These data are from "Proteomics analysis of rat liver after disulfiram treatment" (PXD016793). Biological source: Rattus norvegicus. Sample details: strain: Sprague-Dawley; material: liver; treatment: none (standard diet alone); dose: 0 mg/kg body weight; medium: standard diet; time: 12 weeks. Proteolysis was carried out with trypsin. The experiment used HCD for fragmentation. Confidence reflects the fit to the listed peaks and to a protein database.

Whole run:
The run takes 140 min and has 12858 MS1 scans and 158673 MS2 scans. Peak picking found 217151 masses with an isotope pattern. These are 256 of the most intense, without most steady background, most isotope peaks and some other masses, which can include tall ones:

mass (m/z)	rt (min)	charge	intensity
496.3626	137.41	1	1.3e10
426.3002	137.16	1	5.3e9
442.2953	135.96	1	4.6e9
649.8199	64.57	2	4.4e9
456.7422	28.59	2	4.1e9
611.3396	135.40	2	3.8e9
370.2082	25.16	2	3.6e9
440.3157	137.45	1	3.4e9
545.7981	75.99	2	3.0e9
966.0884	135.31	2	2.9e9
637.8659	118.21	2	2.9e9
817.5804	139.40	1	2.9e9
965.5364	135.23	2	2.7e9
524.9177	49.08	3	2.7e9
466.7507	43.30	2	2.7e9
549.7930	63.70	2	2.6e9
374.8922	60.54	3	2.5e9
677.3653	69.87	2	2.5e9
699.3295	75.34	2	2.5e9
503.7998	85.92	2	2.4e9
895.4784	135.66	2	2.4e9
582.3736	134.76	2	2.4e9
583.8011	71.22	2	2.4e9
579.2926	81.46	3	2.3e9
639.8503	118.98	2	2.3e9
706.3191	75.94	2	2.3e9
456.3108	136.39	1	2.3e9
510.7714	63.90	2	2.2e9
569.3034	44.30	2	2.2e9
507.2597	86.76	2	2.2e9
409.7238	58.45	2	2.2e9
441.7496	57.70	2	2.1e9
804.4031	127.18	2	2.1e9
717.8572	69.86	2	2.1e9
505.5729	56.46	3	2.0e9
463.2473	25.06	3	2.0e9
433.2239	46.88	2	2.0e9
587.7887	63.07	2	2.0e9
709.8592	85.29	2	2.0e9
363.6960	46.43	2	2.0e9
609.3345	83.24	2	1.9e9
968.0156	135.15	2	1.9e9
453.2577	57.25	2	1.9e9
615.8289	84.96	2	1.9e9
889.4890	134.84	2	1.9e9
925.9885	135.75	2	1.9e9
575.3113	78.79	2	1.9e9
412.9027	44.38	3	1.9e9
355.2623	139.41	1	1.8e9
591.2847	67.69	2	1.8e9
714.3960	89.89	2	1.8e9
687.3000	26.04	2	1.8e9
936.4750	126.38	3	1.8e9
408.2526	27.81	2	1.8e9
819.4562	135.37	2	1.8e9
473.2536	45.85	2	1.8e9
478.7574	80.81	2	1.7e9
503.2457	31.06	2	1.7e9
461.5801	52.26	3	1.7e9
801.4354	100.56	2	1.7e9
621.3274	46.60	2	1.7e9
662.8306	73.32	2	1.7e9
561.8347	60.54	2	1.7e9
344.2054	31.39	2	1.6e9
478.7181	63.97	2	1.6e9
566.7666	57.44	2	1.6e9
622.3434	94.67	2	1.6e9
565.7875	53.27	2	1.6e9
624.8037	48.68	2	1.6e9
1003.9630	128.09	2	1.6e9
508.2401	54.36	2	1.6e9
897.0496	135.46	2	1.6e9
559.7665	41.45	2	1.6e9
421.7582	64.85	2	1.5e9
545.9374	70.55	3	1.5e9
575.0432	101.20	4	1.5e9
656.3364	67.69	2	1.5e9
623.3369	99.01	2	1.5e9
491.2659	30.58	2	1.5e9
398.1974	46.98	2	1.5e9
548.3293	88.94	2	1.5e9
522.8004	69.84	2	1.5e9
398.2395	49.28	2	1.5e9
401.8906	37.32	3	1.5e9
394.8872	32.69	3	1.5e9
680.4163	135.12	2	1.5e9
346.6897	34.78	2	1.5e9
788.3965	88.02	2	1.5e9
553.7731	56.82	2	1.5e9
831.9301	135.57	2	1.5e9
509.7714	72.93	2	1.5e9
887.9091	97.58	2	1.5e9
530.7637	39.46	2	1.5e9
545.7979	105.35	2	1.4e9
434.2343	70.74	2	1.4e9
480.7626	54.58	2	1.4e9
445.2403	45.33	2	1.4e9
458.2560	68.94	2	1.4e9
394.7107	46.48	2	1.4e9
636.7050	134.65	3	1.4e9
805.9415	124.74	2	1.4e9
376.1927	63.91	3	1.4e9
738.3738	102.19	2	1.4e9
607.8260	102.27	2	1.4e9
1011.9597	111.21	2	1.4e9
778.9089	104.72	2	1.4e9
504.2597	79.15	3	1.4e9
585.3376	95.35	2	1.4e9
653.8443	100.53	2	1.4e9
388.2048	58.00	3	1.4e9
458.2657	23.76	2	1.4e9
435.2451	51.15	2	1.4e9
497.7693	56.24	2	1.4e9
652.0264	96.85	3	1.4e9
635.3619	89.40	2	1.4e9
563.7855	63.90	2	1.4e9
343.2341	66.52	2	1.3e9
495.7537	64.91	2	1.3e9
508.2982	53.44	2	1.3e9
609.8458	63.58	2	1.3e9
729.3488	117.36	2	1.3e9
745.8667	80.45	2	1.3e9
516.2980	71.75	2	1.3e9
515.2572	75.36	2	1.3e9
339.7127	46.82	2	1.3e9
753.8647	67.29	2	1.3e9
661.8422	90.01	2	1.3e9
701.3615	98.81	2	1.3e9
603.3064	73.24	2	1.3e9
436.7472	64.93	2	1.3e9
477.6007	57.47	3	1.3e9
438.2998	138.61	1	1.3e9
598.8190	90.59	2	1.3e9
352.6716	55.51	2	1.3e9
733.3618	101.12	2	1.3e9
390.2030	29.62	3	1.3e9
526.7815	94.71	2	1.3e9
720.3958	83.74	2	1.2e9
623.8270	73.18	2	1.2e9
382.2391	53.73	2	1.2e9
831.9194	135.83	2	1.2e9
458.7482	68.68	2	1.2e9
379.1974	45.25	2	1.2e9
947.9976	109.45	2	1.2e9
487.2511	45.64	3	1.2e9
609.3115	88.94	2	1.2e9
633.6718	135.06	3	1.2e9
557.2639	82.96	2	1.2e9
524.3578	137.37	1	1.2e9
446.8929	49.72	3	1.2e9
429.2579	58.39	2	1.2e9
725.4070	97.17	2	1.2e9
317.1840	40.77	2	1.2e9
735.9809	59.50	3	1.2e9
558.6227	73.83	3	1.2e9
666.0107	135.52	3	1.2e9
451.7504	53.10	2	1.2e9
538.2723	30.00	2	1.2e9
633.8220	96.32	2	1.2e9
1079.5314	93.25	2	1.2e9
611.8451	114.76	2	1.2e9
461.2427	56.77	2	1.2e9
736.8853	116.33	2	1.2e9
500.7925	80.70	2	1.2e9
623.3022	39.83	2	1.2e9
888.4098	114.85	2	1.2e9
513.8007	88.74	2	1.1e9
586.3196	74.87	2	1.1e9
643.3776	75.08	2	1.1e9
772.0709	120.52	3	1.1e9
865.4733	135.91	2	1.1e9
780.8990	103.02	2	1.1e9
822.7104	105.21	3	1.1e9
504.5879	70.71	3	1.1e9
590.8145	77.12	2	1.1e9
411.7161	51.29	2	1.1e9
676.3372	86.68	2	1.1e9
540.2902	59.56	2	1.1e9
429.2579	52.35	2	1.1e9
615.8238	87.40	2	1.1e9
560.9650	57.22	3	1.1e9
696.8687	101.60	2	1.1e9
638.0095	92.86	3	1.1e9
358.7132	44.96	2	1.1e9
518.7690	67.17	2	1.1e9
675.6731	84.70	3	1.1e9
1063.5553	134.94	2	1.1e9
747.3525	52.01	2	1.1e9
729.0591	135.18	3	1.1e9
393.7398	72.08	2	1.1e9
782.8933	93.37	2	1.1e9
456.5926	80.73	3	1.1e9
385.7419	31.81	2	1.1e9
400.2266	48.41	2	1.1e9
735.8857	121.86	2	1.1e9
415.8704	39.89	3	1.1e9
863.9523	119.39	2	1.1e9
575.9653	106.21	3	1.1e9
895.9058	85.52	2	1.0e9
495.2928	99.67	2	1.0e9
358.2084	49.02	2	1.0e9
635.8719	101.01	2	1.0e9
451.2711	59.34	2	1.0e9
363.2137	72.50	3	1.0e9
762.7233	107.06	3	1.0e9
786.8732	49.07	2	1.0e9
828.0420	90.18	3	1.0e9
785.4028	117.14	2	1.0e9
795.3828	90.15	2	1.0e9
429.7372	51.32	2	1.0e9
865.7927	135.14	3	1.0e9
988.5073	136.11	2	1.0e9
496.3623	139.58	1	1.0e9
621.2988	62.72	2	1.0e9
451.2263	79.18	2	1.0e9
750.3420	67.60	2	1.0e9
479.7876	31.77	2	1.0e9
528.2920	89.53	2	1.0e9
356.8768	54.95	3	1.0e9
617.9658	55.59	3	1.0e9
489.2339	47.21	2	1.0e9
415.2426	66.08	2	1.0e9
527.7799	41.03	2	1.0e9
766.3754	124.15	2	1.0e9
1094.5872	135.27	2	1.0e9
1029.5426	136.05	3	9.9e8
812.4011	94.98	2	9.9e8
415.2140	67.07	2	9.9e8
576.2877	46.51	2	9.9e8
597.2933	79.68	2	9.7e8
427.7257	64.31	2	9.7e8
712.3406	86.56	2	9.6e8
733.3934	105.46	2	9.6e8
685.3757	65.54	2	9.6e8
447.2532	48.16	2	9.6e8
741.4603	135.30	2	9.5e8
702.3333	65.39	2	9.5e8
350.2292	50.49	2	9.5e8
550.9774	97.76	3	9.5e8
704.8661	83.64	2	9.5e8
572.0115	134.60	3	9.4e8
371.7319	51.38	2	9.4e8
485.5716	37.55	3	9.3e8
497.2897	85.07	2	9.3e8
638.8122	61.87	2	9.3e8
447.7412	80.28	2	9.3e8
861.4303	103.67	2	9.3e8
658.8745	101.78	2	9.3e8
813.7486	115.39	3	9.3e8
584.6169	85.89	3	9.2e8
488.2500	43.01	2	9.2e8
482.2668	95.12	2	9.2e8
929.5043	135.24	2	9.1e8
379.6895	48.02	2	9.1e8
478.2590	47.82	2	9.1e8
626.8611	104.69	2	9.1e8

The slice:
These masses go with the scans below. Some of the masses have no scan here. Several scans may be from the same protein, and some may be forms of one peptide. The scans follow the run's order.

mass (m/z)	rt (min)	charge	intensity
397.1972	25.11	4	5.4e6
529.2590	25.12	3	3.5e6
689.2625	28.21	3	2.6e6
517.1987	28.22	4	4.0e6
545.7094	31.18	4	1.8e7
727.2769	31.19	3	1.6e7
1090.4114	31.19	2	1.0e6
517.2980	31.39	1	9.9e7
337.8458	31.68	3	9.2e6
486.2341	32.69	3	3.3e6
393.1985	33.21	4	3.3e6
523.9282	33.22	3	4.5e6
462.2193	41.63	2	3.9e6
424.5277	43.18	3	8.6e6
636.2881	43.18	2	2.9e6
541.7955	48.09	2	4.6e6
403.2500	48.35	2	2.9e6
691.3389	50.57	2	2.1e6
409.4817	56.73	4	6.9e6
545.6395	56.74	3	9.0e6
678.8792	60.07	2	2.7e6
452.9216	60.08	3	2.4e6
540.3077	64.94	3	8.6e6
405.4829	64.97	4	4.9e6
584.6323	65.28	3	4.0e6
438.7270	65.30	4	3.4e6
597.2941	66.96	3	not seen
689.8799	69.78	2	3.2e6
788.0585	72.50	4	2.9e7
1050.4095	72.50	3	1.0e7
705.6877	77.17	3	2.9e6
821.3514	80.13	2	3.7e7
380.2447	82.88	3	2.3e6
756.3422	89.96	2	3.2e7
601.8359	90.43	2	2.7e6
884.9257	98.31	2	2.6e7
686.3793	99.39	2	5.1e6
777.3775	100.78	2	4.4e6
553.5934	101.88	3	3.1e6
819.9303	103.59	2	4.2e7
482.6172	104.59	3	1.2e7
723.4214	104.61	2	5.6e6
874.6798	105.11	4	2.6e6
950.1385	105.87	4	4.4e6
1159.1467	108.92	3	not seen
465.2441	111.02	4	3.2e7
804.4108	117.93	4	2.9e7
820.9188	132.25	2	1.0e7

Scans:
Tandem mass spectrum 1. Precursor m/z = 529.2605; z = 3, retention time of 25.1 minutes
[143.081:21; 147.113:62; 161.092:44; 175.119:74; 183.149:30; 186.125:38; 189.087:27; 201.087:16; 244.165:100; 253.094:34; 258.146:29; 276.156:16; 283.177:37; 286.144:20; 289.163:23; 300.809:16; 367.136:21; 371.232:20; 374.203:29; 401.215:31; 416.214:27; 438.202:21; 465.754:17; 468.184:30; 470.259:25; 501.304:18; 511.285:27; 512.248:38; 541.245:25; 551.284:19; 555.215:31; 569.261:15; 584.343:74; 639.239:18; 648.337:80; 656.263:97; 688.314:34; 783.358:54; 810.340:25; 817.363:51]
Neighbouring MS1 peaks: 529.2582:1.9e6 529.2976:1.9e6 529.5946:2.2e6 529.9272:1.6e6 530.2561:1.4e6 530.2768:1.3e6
Ions assigned: 147.113: y1, 161.092: a2, 189.087: b2, 258.146: internal-LSG, 283.177: internal-PGK, 367.136: internal-NHD, 374.203: y4-CH4SO, 438.202: y4, 465.754: y9(2+), 468.184: internal-TNHD, 551.284: y5, 584.343: y6-CH4SO, 639.239: b6-NH3, 648.337: y6, 656.263: b6, 810.340: b8
Candidate: TSTNHDPGKPLSGM(ox)K
Estimated confidence: confident
Source protein: Ubiquinone biosynthesis O-methyltransferase, mitochondrial (Coq3, Q63159)
Likely co-fragmented peptide: LKEFHDGGR [z=2] - 175.119: y1, 289.163: y3, 371.232: b3, 541.245: y5, 688.314: y6, 817.363: y7

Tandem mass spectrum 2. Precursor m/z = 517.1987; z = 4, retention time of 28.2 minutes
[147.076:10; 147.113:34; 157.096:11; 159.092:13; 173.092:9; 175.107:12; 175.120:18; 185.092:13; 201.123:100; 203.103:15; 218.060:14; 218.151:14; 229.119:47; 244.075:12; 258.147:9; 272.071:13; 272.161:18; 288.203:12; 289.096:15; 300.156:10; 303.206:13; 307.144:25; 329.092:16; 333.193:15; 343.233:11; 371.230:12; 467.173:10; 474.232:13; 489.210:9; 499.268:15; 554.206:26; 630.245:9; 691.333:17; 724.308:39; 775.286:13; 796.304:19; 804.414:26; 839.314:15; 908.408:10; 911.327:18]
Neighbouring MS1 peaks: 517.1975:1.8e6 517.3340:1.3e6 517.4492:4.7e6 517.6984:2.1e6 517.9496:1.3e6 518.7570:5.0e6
Ions assigned: 147.113: y1, 201.123: a2, 218.060: internal-C(cam)G, 229.119: b2, 289.096: internal-C(cam)GA, 307.144: y2, 467.173: y3, 554.206: y4, 775.286: y12(2+), 796.304: y6, 839.314: y14(2+), 911.327: y7
Candidate: VEC(cam)GAGHFC(cam)HDNQSC(cam)C(cam)K
Estimated confidence: confident
Source protein: Progranulin (Grn, P23785)

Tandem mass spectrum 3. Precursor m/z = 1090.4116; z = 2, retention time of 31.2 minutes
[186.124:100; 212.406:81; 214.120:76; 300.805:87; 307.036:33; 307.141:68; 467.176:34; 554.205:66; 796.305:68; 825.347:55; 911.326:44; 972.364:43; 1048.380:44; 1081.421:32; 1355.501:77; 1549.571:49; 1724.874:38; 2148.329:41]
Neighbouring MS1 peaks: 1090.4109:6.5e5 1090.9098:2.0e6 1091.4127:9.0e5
Against scan 2, this peptide measures about 114.04 Da heavier. Recurring here: that scan's y2, y3, y4, y6 and y7.
Ions assigned: 186.124: a2, 214.120: b2, 307.141: y2, 467.176: y3, 554.205: y4, 796.305: y6, 825.347: b8, 911.326: y7, 1048.380: y8, 1081.421: prec-H2O(2+), 1355.501: y10, 1549.571: y12
Candidate: NVEC(cam)GAGHFC(cam)HDNQSC(cam)C(cam)K
Estimated confidence: confident
Source protein: Progranulin (Grn, P23785)

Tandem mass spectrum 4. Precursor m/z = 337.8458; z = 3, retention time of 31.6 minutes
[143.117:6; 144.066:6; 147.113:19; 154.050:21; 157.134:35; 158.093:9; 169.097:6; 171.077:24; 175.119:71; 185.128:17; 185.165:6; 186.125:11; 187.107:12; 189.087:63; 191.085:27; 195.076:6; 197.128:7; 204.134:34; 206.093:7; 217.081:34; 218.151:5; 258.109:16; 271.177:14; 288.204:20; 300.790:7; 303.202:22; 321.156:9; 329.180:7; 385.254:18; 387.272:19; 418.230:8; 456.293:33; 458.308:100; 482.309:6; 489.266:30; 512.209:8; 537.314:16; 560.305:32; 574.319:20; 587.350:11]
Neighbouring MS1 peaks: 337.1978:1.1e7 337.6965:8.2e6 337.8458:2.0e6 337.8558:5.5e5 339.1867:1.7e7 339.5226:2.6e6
Ions assigned: no ion series assigned
Candidate: none found

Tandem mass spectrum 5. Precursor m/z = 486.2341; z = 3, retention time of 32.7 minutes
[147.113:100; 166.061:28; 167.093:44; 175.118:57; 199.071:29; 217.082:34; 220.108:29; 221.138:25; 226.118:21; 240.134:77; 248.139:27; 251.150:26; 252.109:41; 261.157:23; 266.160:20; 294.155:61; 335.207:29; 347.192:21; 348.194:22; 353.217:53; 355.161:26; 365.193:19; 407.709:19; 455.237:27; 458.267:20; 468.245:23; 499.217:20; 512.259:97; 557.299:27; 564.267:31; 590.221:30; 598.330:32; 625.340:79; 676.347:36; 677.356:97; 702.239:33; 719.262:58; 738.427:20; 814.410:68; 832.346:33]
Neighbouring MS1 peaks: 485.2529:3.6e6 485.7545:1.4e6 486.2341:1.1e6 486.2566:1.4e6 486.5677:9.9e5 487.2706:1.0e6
Ions assigned: 147.113: y1, 261.157: y2, 365.193: internal-LGH(cam), 455.237: y3, 512.259: y4, 590.221: b5, 625.340: y5, 702.239: b6-NH3, 719.262: b6, 738.427: y6, 832.346: b7
Candidate: KGDEC(cam)ELLGH(cam)NK
Estimated confidence: fairly confident
Source protein: Elongation factor Tu, mitochondrial (Tufm, P85834)

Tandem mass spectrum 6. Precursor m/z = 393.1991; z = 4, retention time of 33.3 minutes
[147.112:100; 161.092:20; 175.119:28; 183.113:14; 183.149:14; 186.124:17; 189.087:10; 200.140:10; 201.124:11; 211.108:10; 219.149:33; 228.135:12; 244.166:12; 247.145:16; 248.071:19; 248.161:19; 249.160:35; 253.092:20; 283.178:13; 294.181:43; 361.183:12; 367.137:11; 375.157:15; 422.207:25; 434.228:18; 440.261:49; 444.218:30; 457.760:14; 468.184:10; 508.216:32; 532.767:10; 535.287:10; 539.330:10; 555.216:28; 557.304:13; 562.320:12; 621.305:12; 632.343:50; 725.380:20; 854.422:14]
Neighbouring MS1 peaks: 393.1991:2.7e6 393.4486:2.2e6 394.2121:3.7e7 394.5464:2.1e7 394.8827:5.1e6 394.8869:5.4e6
Relative to scan 1, the neutral mass is about 15.99 Da lighter. Shared peaks include scan 1's b2 and y1. Moved by the same mass, divided by the ion's charge: that scan's y4 to 422.207, y5 to 535.287, y6 to 632.343, y9(2+) to 457.760.
Ions assigned: 147.112: y1, 161.092: a2, 189.087: b2, 283.178: internal-PGK, 367.137: internal-NHD, 422.207: y4, 457.760: y9(2+), 468.184: internal-TNHD, 535.287: y5, 632.343: y6
Candidate: TSTNHDPGKPLSGMK
Estimated confidence: fairly confident
Source protein: Ubiquinone biosynthesis O-methyltransferase, mitochondrial (Coq3, Q63159)

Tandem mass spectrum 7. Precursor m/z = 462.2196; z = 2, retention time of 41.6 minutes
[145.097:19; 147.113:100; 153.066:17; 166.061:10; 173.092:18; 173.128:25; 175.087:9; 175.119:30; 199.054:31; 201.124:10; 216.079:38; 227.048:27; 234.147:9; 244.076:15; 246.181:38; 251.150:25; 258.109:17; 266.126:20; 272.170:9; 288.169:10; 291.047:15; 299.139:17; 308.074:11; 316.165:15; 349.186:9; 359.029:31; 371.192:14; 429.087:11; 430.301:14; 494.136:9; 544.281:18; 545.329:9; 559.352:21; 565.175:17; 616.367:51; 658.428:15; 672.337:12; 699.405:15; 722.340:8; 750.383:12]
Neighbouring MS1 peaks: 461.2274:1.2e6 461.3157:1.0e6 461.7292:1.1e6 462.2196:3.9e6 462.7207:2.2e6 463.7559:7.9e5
Ions assigned: 147.113: y1, 244.076: b2-CH4SO, 246.181: y2, 258.109: internal-ADA, 308.074: b2, 371.192: internal-ADAL, 430.301: y4, 494.136: b4, 545.329: y5, 565.175: b5, 616.367: y6, 699.405: y7-CH4SO
Candidate: C(cam)M(ox)ADALVK
Estimated confidence: confident
Source protein: MICOS complex subunit Mic10 (Micos10, B2RYW8)

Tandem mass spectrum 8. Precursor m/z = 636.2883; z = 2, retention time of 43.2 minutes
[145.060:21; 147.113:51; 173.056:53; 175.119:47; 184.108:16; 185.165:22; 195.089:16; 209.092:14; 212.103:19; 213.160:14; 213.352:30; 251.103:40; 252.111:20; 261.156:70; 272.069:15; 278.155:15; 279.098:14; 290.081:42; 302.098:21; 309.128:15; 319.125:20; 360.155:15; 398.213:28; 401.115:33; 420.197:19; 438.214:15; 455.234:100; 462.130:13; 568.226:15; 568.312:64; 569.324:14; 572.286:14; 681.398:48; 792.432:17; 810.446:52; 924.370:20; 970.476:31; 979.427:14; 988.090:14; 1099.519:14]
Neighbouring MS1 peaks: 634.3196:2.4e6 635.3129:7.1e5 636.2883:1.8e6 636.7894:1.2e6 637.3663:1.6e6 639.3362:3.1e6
Ions assigned: 145.060: a2, 147.113: y1, 173.056: b2, 195.089: internal-GH, 252.111: internal-HN, 261.156: y2, 272.069: internal-EC(cam)-H2O, 290.081: internal-EC(cam), 302.098: b3, 309.128: internal-GHN, 398.213: y3, 438.214: y4-NH3, 455.234: y4, 462.130: b4, 568.312: y5, 681.398: y6, 792.432: y7-H2O, 810.446: y7, 970.476: y8, 1099.519: y9
Candidate: GDEC(cam)ELLGHNK
Estimated confidence: confident
Source protein: Elongation factor Tu, mitochondrial (Tufm, P85834)

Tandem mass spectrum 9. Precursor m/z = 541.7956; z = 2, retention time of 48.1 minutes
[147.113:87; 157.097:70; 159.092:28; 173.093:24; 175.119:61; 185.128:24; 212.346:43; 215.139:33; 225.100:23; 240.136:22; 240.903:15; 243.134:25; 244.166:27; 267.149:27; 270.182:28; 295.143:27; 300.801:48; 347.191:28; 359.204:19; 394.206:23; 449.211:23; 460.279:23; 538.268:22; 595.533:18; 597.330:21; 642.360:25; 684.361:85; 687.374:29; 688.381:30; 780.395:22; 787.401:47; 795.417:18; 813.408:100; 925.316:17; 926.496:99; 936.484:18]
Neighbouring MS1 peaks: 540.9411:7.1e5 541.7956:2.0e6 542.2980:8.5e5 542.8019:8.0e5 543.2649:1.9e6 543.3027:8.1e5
Ions assigned: 147.113: y1, 157.097: b2, 185.128: internal-LA, 215.139: internal-LE-CO, 225.100: internal-SH, 243.134: internal-LE, 270.182: b3, 347.191: y3, 460.279: y4, 597.330: y5, 684.361: y6, 813.408: y7, 926.496: y8, 936.484: b9
Candidate: GVLESHLAEK
Estimated confidence: confident
Source protein: Soluble calcium-activated nucleotidase 1 (Cant1, Q8K4Y7)

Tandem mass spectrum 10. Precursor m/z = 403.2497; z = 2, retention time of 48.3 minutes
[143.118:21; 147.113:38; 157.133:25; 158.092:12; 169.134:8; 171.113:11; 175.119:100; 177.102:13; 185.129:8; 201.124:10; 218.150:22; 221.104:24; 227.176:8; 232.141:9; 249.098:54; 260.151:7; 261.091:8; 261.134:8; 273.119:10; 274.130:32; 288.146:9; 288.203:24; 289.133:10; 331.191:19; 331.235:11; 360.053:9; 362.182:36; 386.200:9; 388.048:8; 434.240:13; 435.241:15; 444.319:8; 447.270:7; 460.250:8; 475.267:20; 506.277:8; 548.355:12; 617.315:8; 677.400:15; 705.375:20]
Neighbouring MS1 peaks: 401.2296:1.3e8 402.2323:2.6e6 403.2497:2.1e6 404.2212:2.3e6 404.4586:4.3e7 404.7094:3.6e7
Ions assigned: 147.113: y1, 201.124: y2-NH3, 218.150: y2, 221.104: a2, 249.098: b2, 331.235: y3, 362.182: b3, 444.319: y4, 447.270: a4, 475.267: b4
Candidate: (pyro)-EHLLLAK
Estimated confidence: leaning
Source protein: Elongation factor Tu, mitochondrial (Tufm, P85834), if the peptide is right

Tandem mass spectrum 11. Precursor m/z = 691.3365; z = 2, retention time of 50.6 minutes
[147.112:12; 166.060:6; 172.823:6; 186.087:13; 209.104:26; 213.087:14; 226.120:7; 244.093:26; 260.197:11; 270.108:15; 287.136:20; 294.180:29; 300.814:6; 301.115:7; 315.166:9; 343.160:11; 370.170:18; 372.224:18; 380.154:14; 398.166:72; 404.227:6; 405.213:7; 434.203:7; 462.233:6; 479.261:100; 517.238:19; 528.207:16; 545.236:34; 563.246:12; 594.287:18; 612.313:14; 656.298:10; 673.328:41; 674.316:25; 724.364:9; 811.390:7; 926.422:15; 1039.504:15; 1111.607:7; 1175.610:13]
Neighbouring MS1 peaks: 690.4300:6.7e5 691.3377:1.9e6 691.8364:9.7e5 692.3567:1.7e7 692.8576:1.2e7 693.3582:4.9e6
Ions assigned: 147.112: y1, 244.093: b3, 260.197: y2, 315.166: a4, 343.160: b4, 724.364: y6, 811.390: y7, 926.422: y8, 1039.504: y9
Candidate: GGEVLDSPHDDIK
Estimated confidence: fairly confident
Source protein: ATP-dependent clpX-like chaperone, mitochondrial (Clpx, Q5U2U0)

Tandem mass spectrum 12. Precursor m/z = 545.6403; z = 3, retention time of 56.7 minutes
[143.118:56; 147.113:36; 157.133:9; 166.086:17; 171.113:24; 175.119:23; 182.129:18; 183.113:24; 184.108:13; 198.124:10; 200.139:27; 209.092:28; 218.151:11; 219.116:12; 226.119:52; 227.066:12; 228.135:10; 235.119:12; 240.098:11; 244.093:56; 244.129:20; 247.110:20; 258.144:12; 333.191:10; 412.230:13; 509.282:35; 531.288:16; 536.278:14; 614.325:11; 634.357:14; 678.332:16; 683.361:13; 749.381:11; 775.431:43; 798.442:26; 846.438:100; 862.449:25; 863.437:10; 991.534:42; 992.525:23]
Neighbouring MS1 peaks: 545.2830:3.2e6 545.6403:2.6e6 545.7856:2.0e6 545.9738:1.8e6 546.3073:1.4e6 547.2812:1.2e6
Ions assigned: 143.118: a2, 147.113: y1, 171.113: b2, 258.144: y2-NH3, 412.230: y3, 509.282: y4, 683.361: y12(2+), 798.442: b8, 991.534: y9
Candidate: GLVM(ox)VKPGSIQPHQK
Estimated confidence: confident
Source protein: Elongation factor Tu, mitochondrial (Tufm, P85834)

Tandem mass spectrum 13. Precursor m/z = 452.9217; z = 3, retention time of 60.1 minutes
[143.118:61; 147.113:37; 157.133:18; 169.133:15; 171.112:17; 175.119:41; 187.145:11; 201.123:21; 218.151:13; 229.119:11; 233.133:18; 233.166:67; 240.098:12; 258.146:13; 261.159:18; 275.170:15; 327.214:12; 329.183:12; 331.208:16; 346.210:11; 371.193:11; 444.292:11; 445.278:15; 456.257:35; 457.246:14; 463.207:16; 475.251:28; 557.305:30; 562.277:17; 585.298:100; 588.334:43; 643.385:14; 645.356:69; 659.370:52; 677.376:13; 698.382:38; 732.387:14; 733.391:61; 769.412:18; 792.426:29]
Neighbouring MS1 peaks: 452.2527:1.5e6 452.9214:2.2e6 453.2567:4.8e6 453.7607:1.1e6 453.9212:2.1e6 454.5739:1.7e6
Ions assigned: 143.118: internal-VA-CO, 147.113: y1, 171.112: internal-VA, 201.123: y2-NH3, 218.151: y2, 327.214: b3, 329.183: y3-NH3, 346.210: y3, 371.193: internal-LEQ, 456.257: b4, 475.251: y4, 557.305: a5, 585.298: b5, 588.334: y5, 659.370: y6, 698.382: b6, 769.412: b7
Candidate: RVAEELALEQAK
Estimated confidence: confident
Source protein: Coiled-coil-helix-coiled-coil-helix domain containing 3 (Chchd3, A0A8I6AD55)

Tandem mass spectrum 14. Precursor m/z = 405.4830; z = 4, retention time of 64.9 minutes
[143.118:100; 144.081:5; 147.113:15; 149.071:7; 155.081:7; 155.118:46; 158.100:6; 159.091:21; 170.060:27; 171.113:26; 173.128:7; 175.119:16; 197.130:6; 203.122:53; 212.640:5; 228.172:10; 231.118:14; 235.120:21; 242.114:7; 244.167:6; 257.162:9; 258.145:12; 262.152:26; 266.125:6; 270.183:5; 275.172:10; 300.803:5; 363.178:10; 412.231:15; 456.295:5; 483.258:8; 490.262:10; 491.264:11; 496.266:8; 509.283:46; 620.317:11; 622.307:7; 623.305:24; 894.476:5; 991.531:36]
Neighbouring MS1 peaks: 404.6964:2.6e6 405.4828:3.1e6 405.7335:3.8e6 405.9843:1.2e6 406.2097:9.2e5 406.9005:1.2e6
Against scan 12, this peptide measures about 16.00 Da lighter. Recurring here: scan 12's b2, y1, y3, y4 and y9.
Ions assigned: 143.118: a2, 147.113: y1, 155.081: internal-PG, 171.113: b2, 203.122: internal-VM-CO, 228.172: internal-VK, 231.118: internal-VM, 235.120: internal-PH, 242.114: internal-PGS, 257.162: y2-H2O, 258.145: y2-NH3, 266.125: internal-HQ, 270.183: b3, 275.172: y2, 363.178: internal-QPH, 412.231: y3, 483.258: internal-PGSIQ, 496.266: y9(2+), 509.283: y4, 620.317: y5-NH3, 894.476: y8, 991.531: y9
Candidate: GLVMVKPGSIQPHQK
Estimated confidence: confident
Source protein: Elongation factor Tu, mitochondrial (Tufm, P85834)

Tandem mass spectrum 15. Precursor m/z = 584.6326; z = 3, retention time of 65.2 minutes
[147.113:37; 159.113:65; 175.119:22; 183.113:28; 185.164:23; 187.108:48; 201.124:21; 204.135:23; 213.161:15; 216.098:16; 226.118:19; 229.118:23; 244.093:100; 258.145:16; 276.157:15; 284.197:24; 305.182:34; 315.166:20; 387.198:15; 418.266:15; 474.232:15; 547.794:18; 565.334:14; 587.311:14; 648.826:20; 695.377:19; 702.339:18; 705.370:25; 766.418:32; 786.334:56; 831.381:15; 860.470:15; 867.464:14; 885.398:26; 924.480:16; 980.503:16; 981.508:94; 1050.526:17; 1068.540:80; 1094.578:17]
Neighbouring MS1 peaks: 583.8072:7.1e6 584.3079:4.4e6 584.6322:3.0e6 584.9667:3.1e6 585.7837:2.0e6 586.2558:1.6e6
Compared with scan 11, the neutral mass is about 370.22 Da heavier. The peaks in common include scan 11's b3 and y1. Moved by the same mass: scan 11's y6 to 1094.578 (y9 here).
Ions assigned: 147.113: y1, 216.098: a3, 244.093: b3, 258.145: y2-H2O, 276.157: y2, 547.794: y9(2+), 648.826: y11(2+), 705.370: y12(2+), 860.470: y7, 980.503: y8-NH3, 1094.578: y9
Candidate: GGEVLDSPHDDIKLEK
Estimated confidence: fairly confident
Source protein: ATP-dependent clpX-like chaperone, mitochondrial (Clpx, Q5U2U0)

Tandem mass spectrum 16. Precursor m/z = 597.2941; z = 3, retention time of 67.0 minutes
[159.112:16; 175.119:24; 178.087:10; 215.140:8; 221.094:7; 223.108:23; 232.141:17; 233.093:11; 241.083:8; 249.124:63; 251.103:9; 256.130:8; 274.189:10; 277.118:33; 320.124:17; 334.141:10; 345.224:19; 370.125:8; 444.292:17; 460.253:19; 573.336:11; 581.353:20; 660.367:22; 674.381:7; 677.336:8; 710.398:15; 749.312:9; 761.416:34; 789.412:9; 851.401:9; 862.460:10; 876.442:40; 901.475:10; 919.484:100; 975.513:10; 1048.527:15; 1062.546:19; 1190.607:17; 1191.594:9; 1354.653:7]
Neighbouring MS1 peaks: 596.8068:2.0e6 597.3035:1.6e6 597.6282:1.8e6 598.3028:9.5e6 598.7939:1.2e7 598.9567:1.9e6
Ions assigned: 175.119: y1, 223.108: a2, 233.093: b2-H2O, 251.103: b2, 320.124: b3-H2O, 674.381: y5, 677.336: y12(2+), 789.412: y6, 876.442: y7, 975.513: y8, 1062.546: y9, 1190.607: y11
Candidate: YSSVYGASVSDEELKR
Estimated confidence: confident
Source protein: Coiled-coil-helix-coiled-coil-helix domain containing 3 (Chchd3, A0A8I6AD55)

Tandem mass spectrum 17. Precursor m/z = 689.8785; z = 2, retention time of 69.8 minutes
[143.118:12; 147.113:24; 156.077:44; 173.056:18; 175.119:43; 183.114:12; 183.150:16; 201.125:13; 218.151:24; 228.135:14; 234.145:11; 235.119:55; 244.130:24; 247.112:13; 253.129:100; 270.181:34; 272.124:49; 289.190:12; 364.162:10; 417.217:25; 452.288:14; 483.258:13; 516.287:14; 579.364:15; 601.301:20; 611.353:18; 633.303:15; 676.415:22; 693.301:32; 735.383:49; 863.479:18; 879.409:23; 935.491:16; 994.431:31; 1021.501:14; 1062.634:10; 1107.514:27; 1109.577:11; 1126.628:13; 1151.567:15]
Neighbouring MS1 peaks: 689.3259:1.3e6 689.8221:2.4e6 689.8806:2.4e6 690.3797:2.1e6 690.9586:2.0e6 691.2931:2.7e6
Compared with scan 12, the neutral mass is about 256.16 Da lighter. Moved by the same mass: that scan's y3 to 156.077 (y1 here), y4 to 253.129 (y2 here), y9 to 735.383 (y7 here).
Ions assigned: 143.118: a2, 156.077: y1, 235.119: y2-H2O, 253.129: y2, 270.181: b3, 364.162: y3-NH3, 417.217: b4, 452.288: b5-CH4SO, 483.258: internal-PGSIQ, 516.287: b5, 735.383: y7, 863.479: y8, 1062.634: b11-CH4SO, 1109.577: y10, 1126.628: b11
Candidate: GLVM(ox)VKPGSIQPH
Estimated confidence: confident
Source protein: Elongation factor Tu, mitochondrial (Tufm, P85834)

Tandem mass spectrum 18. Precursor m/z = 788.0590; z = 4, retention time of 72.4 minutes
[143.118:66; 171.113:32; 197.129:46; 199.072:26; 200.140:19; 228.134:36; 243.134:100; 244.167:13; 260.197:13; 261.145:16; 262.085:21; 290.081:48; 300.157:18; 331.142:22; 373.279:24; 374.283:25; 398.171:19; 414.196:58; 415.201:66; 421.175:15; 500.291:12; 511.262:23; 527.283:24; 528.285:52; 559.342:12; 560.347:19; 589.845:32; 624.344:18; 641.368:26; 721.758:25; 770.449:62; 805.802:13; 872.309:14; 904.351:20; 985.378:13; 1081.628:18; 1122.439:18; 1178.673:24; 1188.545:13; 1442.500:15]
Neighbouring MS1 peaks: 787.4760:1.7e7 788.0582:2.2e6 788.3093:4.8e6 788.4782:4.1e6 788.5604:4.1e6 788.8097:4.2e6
Ions assigned: 143.118: a2, 171.113: b2, 243.134: y2-H2O, 261.145: y2, 331.142: b3, 421.175: y3, 721.758: b11(2+), 805.802: b13(2+), 872.309: b7, 985.378: b8, 1122.439: b9, 1442.500: b11
Candidate: AVC(cam)C(cam)EDHIHC(cam)C(cam)PAGFQC(cam)HTETGTC(cam)EL
Estimated confidence: fairly confident
Source protein: Progranulin (Grn, P23785)

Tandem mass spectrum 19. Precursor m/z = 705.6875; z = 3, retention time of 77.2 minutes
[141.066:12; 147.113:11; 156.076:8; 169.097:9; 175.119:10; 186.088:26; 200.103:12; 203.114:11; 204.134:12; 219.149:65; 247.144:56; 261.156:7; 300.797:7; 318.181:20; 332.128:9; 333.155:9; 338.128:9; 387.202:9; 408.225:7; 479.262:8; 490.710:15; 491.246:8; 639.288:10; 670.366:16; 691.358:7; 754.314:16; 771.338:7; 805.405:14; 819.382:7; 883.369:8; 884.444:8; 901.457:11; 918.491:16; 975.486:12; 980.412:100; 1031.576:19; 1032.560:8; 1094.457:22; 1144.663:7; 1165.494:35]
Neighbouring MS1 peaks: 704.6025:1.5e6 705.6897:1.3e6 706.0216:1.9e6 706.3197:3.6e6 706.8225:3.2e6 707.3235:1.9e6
Ions assigned: 147.113: y1, 186.088: b3, 491.246: y4, 691.358: y6, 805.405: y7, 901.457: y15(2+), 918.491: y8, 1031.576: y9, 1144.663: y10
Candidate: GGAQYDQNHIILNTVNTEK
Estimated confidence: confident
Source protein: Crystallin beta-gamma domain containing 1 (Crybg1, D3ZD79)
Likely co-fragmented peptide: VFANPEDC(cam)AGFGK [z=2] - 204.134: y2, 247.144: b2, 318.181: b3, 408.225: y4, 479.262: y5, 639.288: y6, 754.314: y7, 980.412: y9, 1094.457: y10, 1165.494: y11

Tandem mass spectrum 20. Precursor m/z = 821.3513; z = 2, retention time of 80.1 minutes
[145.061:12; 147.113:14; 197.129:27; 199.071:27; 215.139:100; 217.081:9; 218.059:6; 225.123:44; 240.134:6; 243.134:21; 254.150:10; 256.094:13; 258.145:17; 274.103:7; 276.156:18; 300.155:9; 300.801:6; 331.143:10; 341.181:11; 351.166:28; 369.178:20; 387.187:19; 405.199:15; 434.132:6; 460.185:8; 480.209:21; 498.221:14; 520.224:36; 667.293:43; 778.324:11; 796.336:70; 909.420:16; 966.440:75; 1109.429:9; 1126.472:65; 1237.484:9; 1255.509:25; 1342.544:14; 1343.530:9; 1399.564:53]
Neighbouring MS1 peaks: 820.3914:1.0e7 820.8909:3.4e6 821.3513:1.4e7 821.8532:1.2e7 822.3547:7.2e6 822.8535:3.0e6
Ions assigned: 145.061: internal-GS, 147.113: y1, 199.071: internal-SE-H2O, 215.139: a2, 217.081: internal-SE, 218.059: internal-C(cam)G, 225.123: b2-H2O, 243.134: b2, 256.094: internal-GSE-H2O, 258.145: y2-H2O, 274.103: internal-GSE, 276.156: y2, 300.155: b3, 331.143: internal-C(cam)GI, 369.178: b4-H2O, 387.187: b4, 405.199: y3, 434.132: internal-GSEC(cam), 460.185: internal-EC(cam)GI, 498.221: b5-H2O, 520.224: y4, 667.293: y5, 778.324: y6-H2O, 796.336: y6, 909.420: y7, 966.440: y8, 1126.472: y9, 1255.509: y10, 1342.544: y11, 1399.564: y12
Candidate: ELGSEC(cam)GIEFDEEK
Estimated confidence: confident
Source protein: Dolichyl-diphosphooligosaccharide--protein glycosyltransferase 48 kDa subunit (Ddost, Q641Y0)

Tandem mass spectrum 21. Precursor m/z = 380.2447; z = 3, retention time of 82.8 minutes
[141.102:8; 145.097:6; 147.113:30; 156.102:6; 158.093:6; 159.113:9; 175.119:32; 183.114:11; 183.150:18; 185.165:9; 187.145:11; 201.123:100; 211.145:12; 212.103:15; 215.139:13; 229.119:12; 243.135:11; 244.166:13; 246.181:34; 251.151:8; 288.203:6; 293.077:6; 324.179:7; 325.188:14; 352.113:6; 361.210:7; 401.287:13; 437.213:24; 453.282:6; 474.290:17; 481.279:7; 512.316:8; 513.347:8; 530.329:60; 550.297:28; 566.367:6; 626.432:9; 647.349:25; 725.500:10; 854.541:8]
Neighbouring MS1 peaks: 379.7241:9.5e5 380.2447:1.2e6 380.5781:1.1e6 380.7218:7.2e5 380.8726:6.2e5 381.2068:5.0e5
Ions assigned: 147.113: y1, 246.181: y2, 361.210: y3, 453.282: b4, 474.290: y4, 566.367: b5
Candidate: LKPNLVLDVK
Estimated confidence: confident
Source protein: Crystallin beta-gamma domain containing 1 (Crybg1, D3ZD79)

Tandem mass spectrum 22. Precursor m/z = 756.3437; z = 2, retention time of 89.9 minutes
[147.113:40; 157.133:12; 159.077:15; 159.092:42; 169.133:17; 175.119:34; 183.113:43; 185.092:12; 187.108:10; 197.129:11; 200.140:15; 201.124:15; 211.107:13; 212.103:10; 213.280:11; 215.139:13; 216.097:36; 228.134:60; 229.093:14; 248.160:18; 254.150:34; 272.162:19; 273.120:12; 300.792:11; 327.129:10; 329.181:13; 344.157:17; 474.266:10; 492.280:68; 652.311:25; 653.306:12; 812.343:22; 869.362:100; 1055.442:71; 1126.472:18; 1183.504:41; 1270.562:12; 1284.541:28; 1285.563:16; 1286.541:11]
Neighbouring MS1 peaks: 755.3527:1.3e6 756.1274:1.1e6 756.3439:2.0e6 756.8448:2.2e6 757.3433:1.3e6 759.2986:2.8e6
Ions assigned: 147.113: y1, 159.077: internal-TG, 159.092: Imm-W, 200.140: a2, 211.107: b2-NH3, 216.097: internal-NT, 228.134: b2, 248.160: y2, 273.120: internal-NTG, 329.181: b3, 344.157: internal-NTGA, 474.266: y4-H2O, 492.280: y4, 652.311: y5, 812.343: y6, 869.362: y7, 1055.442: y8, 1126.472: y9, 1183.504: y10, 1284.541: y11
Candidate: LNTGAWGC(cam)C(cam)PFTK
Estimated confidence: confident
Source protein: Progranulin (Grn, P23785)

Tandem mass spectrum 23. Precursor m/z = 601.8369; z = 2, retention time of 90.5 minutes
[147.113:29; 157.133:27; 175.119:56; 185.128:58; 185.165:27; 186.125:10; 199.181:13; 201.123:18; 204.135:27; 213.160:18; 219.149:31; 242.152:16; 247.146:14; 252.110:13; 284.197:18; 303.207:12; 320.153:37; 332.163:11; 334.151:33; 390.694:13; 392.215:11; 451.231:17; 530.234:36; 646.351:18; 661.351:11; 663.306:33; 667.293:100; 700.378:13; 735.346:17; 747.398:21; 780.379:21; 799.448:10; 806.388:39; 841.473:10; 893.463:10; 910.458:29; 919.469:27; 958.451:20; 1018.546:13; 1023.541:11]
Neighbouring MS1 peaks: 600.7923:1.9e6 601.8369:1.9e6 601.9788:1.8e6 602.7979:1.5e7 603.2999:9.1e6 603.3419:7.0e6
Ions assigned: 147.113: y1, 157.133: a2, 185.128: b2, 284.197: b3, 392.215: y4, 451.231: y9-H2O(2+), 735.346: y7, 806.388: y8, 919.469: y9, 1018.546: y10
Candidate: IAVIADLDTGSK
Estimated confidence: confident
Source protein: Soluble calcium-activated nucleotidase 1 (Cant1, Q8K4Y7)

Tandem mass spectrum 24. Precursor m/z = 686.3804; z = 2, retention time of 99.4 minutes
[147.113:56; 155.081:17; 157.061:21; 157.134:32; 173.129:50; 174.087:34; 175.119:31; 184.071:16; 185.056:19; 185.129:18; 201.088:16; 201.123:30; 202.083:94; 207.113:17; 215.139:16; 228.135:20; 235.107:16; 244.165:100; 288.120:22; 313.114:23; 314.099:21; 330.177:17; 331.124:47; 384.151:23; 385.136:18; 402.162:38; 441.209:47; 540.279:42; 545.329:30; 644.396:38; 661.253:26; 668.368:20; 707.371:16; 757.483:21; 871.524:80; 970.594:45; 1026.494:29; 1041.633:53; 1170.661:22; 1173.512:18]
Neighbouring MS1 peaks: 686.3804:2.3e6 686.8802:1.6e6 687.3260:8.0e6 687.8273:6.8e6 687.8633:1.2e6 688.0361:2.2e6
Ions assigned: 147.113: y1, 173.129: internal-VT-CO, 174.087: a2, 184.071: b2-H2O, 185.056: b2-NH3, 201.088: internal-EA, 201.123: internal-VT, 202.083: b2, 228.135: internal-NL, 244.165: y2, 288.120: internal-SEA, 313.114: b3-H2O, 314.099: b3-NH3, 331.124: b3, 384.151: b4-H2O, 385.136: b4-NH3, 402.162: b4, 545.329: y5, 644.396: y6, 757.483: y7, 871.524: y8, 970.594: y9, 1041.633: y10, 1170.661: y11
Candidate: NSEAVNLVTSLPK
Estimated confidence: confident
Source protein: Large ribosomal subunit protein bL27m (Mrpl27, A6HI62)

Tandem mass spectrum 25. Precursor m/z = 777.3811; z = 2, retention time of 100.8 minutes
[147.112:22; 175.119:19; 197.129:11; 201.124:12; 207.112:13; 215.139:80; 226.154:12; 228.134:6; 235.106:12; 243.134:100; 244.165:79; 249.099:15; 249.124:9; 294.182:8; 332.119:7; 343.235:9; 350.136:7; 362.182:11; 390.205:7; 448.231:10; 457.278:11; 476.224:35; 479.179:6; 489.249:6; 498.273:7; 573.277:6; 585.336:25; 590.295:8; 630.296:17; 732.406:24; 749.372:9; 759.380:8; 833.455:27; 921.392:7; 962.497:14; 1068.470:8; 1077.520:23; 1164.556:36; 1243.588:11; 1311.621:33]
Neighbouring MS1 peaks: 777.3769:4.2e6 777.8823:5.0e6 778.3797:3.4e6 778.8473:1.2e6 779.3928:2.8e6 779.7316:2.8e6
Ions assigned: 147.112: y1, 197.129: internal-VP, 215.139: a2, 226.154: y2-H2O, 243.134: b2, 244.165: y2, 249.124: internal-TF, 343.235: y3, 350.136: internal-FSD, 390.205: b3, 457.278: y4, 479.179: internal-EFSD, 585.336: y6, 732.406: y7, 833.455: y8, 962.497: y9, 1077.520: y10, 1164.556: y11, 1311.621: y12
Candidate: LEFSDETFGANVPK
Estimated confidence: confident
Source protein: Elongation factor G, mitochondrial (Gfm1, Q07803)

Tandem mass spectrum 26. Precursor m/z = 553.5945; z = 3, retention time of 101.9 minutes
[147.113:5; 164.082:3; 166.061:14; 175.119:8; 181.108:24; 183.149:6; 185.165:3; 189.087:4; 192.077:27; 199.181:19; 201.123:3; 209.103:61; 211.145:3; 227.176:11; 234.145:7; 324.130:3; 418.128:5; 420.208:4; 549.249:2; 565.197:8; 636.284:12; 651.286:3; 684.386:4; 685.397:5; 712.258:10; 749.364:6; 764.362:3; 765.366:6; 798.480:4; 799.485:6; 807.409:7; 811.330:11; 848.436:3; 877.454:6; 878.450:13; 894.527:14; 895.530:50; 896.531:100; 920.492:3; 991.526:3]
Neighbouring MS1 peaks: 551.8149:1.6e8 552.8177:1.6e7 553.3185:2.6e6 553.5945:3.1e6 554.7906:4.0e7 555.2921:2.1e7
Ions assigned: 147.113: y1, 234.145: y2, 418.128: b3, 420.208: y4, 549.249: y5, 565.197: b4, 636.284: y6, 712.258: b5, 749.364: y7, 811.330: b6, 848.436: y8
Candidate: C(pyrocam)HHFFVVLSEADSK
Estimated confidence: tentative
Source protein: ATP-dependent clpX-like chaperone, mitochondrial (Clpx, Q5U2U0), if the peptide is right

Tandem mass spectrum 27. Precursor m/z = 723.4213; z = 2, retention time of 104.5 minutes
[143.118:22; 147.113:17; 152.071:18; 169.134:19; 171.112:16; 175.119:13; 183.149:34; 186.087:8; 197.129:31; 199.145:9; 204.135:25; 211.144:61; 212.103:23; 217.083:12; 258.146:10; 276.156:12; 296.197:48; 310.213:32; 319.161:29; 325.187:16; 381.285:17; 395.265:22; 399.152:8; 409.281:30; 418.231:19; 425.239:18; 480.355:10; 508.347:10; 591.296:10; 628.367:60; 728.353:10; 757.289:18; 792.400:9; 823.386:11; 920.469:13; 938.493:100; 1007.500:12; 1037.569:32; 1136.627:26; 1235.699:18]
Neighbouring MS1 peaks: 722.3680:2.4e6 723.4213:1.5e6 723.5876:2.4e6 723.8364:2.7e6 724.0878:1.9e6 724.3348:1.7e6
Ions assigned: 147.113: y1, 169.134: internal-PV-CO, 183.149: a2, 197.129: internal-PV, 199.145: internal-VV, 211.144: b2, 258.146: y2-H2O, 276.156: y2, 296.197: internal-PVV, 310.213: b3, 381.285: a4, 395.265: internal-PVVV, 409.281: b4, 480.355: a5, 508.347: b5, 591.296: y5, 728.353: y6, 938.493: y8, 1037.569: y9, 1136.627: y10, 1235.699: y11
Candidate: LPVVVPLHSLDEK
Estimated confidence: confident
Source protein: ATP-dependent clpX-like chaperone, mitochondrial (Clpx, Q5U2U0)

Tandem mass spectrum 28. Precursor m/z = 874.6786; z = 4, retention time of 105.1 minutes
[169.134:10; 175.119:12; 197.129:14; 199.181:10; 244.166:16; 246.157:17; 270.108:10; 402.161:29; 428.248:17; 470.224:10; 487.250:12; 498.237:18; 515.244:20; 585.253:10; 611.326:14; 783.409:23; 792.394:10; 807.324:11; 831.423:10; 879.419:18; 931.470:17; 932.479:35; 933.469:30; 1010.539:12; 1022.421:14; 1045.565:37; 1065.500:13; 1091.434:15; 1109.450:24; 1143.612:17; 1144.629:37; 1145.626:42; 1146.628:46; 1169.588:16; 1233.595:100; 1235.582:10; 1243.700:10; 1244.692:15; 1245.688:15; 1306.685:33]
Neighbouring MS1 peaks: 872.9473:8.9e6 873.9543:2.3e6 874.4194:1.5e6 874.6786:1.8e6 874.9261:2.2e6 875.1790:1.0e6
Ions assigned: 175.119: y1, 246.157: y2, 402.161: internal-ADSQ, 498.237: y4, 611.326: y5, 783.409: y7, 807.324: b8, 1010.539: y9, 1022.421: b10, 1091.434: b11-H2O, 1109.450: b11, 1306.685: y12
Candidate: EGHPEAADSQSPVLVLNNTNDPAQNITALHDAR picked at isotope +1
Estimated confidence: leaning
Source protein: Crystallin beta-gamma domain containing 1 (Crybg1, D3ZD79), if the peptide is right

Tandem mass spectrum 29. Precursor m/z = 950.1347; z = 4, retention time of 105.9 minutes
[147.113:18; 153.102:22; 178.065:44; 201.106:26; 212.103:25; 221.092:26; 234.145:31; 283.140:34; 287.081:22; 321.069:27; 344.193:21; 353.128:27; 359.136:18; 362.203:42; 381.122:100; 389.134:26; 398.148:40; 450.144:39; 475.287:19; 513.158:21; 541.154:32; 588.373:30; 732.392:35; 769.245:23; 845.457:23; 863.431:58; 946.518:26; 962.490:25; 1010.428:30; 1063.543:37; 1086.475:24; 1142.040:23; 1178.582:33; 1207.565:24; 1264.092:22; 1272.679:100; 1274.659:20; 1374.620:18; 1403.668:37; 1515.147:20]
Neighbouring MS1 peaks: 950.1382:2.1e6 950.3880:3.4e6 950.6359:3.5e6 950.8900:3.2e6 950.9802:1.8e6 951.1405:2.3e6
Ions assigned: 147.113: y1, 221.092: b2, 234.145: y2, 321.069: internal-C(cam)C(cam), 344.193: y3-H2O, 353.128: a3, 362.203: y3, 381.122: b3, 389.134: internal-C(cam)PM, 475.287: y4, 513.158: a4, 541.154: b4, 588.373: y5, 769.245: b6, 863.431: y7, 962.490: y8, 1010.428: y25(3+), 1063.543: y9, 1086.475: y27(3+), 1178.582: y10, 1403.668: y12, 1515.147: y25(2+)
Candidate: YGC(cam)C(cam)PMPN(deam)AIC(cam)C(cam)SDHLHC(cam)C(cam)PQDTVC(cam)DLIQSK
Estimated confidence: tentative
Lower-ranked matches: YGC(cam)C(cam)PMPNAIC(cam)C(cam)SDHLHC(cam)C(cam)PQDTVC(cam)DLIQSK picked at isotope +1 (tentative)
Source protein: Progranulin (Grn, P23785)

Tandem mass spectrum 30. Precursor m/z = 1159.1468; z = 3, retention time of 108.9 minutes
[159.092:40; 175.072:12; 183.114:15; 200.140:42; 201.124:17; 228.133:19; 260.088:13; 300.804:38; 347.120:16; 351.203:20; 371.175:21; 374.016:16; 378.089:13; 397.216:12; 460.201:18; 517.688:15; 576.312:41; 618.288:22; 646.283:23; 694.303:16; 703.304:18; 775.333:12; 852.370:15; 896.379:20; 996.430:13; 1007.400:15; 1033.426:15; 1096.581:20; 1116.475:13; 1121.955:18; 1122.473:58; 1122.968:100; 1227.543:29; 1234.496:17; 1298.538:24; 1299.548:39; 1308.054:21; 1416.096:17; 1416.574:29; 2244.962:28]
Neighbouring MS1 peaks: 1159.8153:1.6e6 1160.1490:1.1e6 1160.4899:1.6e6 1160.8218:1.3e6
Ions assigned: 159.092: Imm-W, 183.114: b2-H2O, 201.124: b2, 260.088: internal-SGD, 347.120: internal-SSGD, 351.203: y3, 371.175: internal-C(cam)PI, 378.089: internal-GC(cam)C(cam), 460.201: b5, 576.312: y5, 618.288: a6, 646.283: b6, 703.304: b7, 896.379: y7, 1033.426: y8, 1121.955: y18(2+), 1298.538: y10, 1299.548: y10 iso1
Candidate: LSSGDWGC(cam)C(cam)PIPEAVC(cam)C(cam)LDHQHC(cam)C(cam)PQGFK
Estimated confidence: fairly confident
Source protein: a variant or close relative of Progranulin (Grn, P23785)

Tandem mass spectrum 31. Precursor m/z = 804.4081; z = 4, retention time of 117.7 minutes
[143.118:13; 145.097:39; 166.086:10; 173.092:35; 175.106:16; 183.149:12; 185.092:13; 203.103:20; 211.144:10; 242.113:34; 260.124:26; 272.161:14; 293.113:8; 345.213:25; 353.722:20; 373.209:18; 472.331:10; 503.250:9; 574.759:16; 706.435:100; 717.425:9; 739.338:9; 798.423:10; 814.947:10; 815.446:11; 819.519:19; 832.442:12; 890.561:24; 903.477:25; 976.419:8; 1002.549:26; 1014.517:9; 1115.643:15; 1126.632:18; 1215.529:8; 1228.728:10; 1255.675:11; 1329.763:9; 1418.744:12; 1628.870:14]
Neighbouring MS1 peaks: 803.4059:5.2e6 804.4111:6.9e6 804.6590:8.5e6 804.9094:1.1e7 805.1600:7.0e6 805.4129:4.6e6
Ions assigned: 145.097: a2, 173.092: b2, 272.161: b3, 717.425: y6, 832.442: y7, 903.477: y8, 1002.549: y9, 1115.643: y10, 1228.728: y11, 1329.763: y12
Candidate: TAVIDHHN(-nh3)YDVSDLGQHTLIVADTENLLK
Estimated confidence: doubtful
Lower-ranked matches: TAVIDHHNYDVSDLGQ(-nh3)HTLIVADTENLLK (doubtful)
Source protein: Dolichyl-diphosphooligosaccharide--protein glycosyltransferase 48 kDa subunit (Ddost, Q641Y0), if the peptide is right

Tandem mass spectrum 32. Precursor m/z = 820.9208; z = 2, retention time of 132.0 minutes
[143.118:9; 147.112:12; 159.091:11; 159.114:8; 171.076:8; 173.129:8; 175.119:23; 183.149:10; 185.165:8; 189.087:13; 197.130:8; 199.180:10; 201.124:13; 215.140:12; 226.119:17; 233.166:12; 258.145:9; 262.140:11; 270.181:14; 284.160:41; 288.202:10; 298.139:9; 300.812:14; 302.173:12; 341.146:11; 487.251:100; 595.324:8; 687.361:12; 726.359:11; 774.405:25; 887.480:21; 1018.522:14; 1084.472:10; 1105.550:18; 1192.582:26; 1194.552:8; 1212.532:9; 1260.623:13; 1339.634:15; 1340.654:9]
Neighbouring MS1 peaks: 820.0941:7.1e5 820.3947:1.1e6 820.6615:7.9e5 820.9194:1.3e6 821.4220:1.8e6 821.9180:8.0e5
Ions assigned: 147.112: y1, 171.076: b2-H2O, 173.129: internal-LS-CO, 189.087: b2, 197.130: internal-TL-H2O, 201.124: internal-LS, 215.140: internal-TL, 226.119: internal-PQ, 262.140: y2, 284.160: b3-H2O, 302.173: b3, 341.146: internal-PQD, 487.251: y4, 687.361: y6, 774.405: y7, 887.480: y8, 1018.522: y9, 1105.550: y10, 1192.582: y11, 1339.634: y12
Candidate: STLFSSMLSSLPQDK
Estimated confidence: fairly confident
Source protein: Crystallin beta-gamma domain containing 1 (Crybg1, D3ZD79)

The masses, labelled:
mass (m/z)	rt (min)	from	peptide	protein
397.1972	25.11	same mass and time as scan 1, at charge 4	TSTNHDPGKPLSGM(ox)K	Coq3
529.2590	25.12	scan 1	TSTNHDPGKPLSGM(ox)K	Coq3
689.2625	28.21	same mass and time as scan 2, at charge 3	VEC(cam)GAGHFC(cam)HDNQSC(cam)C(cam)K	Grn
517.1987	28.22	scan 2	VEC(cam)GAGHFC(cam)HDNQSC(cam)C(cam)K	Grn
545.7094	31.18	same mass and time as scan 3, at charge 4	NVEC(cam)GAGHFC(cam)HDNQSC(cam)C(cam)K	Grn
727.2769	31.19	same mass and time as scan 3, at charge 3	NVEC(cam)GAGHFC(cam)HDNQSC(cam)C(cam)K	Grn
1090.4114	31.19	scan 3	NVEC(cam)GAGHFC(cam)HDNQSC(cam)C(cam)K	Grn
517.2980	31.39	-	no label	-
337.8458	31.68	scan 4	no label	-
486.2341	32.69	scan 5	KGDEC(cam)ELLGH(cam)NK	Tufm
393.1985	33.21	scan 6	TSTNHDPGKPLSGMK	Coq3
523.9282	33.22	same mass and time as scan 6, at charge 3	TSTNHDPGKPLSGMK	Coq3
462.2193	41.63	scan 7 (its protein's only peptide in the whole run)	C(cam)M(ox)ADALVK	Micos10 (rests on one peptide)
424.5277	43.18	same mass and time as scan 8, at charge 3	GDEC(cam)ELLGHNK	Tufm
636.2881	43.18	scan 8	GDEC(cam)ELLGHNK	Tufm
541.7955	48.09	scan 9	GVLESHLAEK	Cant1
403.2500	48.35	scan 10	(pyro)-EHLLLAK (uncertain)	Tufm, if the peptide is right
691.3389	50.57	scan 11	GGEVLDSPHDDIK	Clpx
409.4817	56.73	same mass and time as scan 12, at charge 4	GLVM(ox)VKPGSIQPHQK	Tufm
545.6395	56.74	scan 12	GLVM(ox)VKPGSIQPHQK	Tufm
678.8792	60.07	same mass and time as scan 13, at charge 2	RVAEELALEQAK	Chchd3
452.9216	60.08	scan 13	RVAEELALEQAK	Chchd3
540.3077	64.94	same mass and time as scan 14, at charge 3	GLVMVKPGSIQPHQK	Tufm
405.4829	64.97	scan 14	GLVMVKPGSIQPHQK	Tufm
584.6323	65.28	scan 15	GGEVLDSPHDDIKLEK	Clpx
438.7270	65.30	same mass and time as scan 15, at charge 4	GGEVLDSPHDDIKLEK	Clpx
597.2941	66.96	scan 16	YSSVYGASVSDEELKR	Chchd3
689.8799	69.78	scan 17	GLVM(ox)VKPGSIQPH	Tufm
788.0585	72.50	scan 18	AVC(cam)C(cam)EDHIHC(cam)C(cam)PAGFQC(cam)HTETGTC(cam)EL	Grn
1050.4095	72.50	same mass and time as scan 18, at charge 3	AVC(cam)C(cam)EDHIHC(cam)C(cam)PAGFQC(cam)HTETGTC(cam)EL	Grn
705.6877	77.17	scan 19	GGAQYDQNHIILNTVNTEK	Crybg1
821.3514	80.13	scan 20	ELGSEC(cam)GIEFDEEK	Ddost
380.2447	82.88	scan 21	LKPNLVLDVK	Crybg1
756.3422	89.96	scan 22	LNTGAWGC(cam)C(cam)PFTK	Grn
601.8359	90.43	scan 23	IAVIADLDTGSK	Cant1
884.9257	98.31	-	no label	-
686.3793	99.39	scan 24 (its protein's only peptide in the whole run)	NSEAVNLVTSLPK	Mrpl27 (rests on one peptide)
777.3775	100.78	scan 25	LEFSDETFGANVPK	Gfm1
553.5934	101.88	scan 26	C(pyrocam)HHFFVVLSEADSK (only a guess)	Clpx, if the peptide is right
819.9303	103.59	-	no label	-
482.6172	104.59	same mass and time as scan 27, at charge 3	LPVVVPLHSLDEK	Clpx
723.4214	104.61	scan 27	LPVVVPLHSLDEK	Clpx
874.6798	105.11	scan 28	EGHPEAADSQSPVLVLNNTNDPAQNITALHDAR picked at isotope +1 (uncertain)	Crybg1, if the peptide is right
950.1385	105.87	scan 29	YGC(cam)C(cam)PMPN(deam)AIC(cam)C(cam)SDHLHC(cam)C(cam)PQDTVC(cam)DLIQSK (modification uncertain)	Grn
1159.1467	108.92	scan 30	LSSGDWGC(cam)C(cam)PIPEAVC(cam)C(cam)LDHQHC(cam)C(cam)PQGFK	a variant or close relative of Grn
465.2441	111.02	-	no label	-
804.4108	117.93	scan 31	TAVIDHHN(-nh3)YDVSDLGQHTLIVADTENLLK (only a guess)	Ddost, if the peptide is right
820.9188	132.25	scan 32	STLFSSMLSSLPQDK	Crybg1

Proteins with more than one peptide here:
- Scans 2, 3, 18, 22, 29 and 30: 6 peptides of Progranulin (Grn, P23785) or of its close relatives.
- Scans 5, 8, 12, 14 and 17: 4 peptides of Elongation factor Tu, mitochondrial (Tufm, P85834). These scans cover residues 286-297 and 337-351 of its 452 residues. Scan 10 may belong here too.
- Scans 9 and 23: 2 peptides of Soluble calcium-activated nucleotidase 1 (Cant1, Q8K4Y7). These scans cover residues 109-120 and 154-163 of its 403 residues.
- Scans 11, 15 and 27: 3 peptides of ATP-dependent clpX-like chaperone, mitochondrial (Clpx, Q5U2U0). These scans cover residues 271-286 and 500-512 of its 633 residues. Scan 26 may belong here too.
- Scans 13 and 16: 2 peptides of Coiled-coil-helix-coiled-coil-helix domain containing 3 (Chchd3, A0A8I6AD55). These scans cover residues 49-76 of its 232 residues.
- Scans 19, 21 and 32: 3 peptides of Crystallin beta-gamma domain containing 1 (Crybg1, D3ZD79). These scans cover residues 1195-1209 and 2042-2070 of its 2080 residues. Scan 28 may belong here too.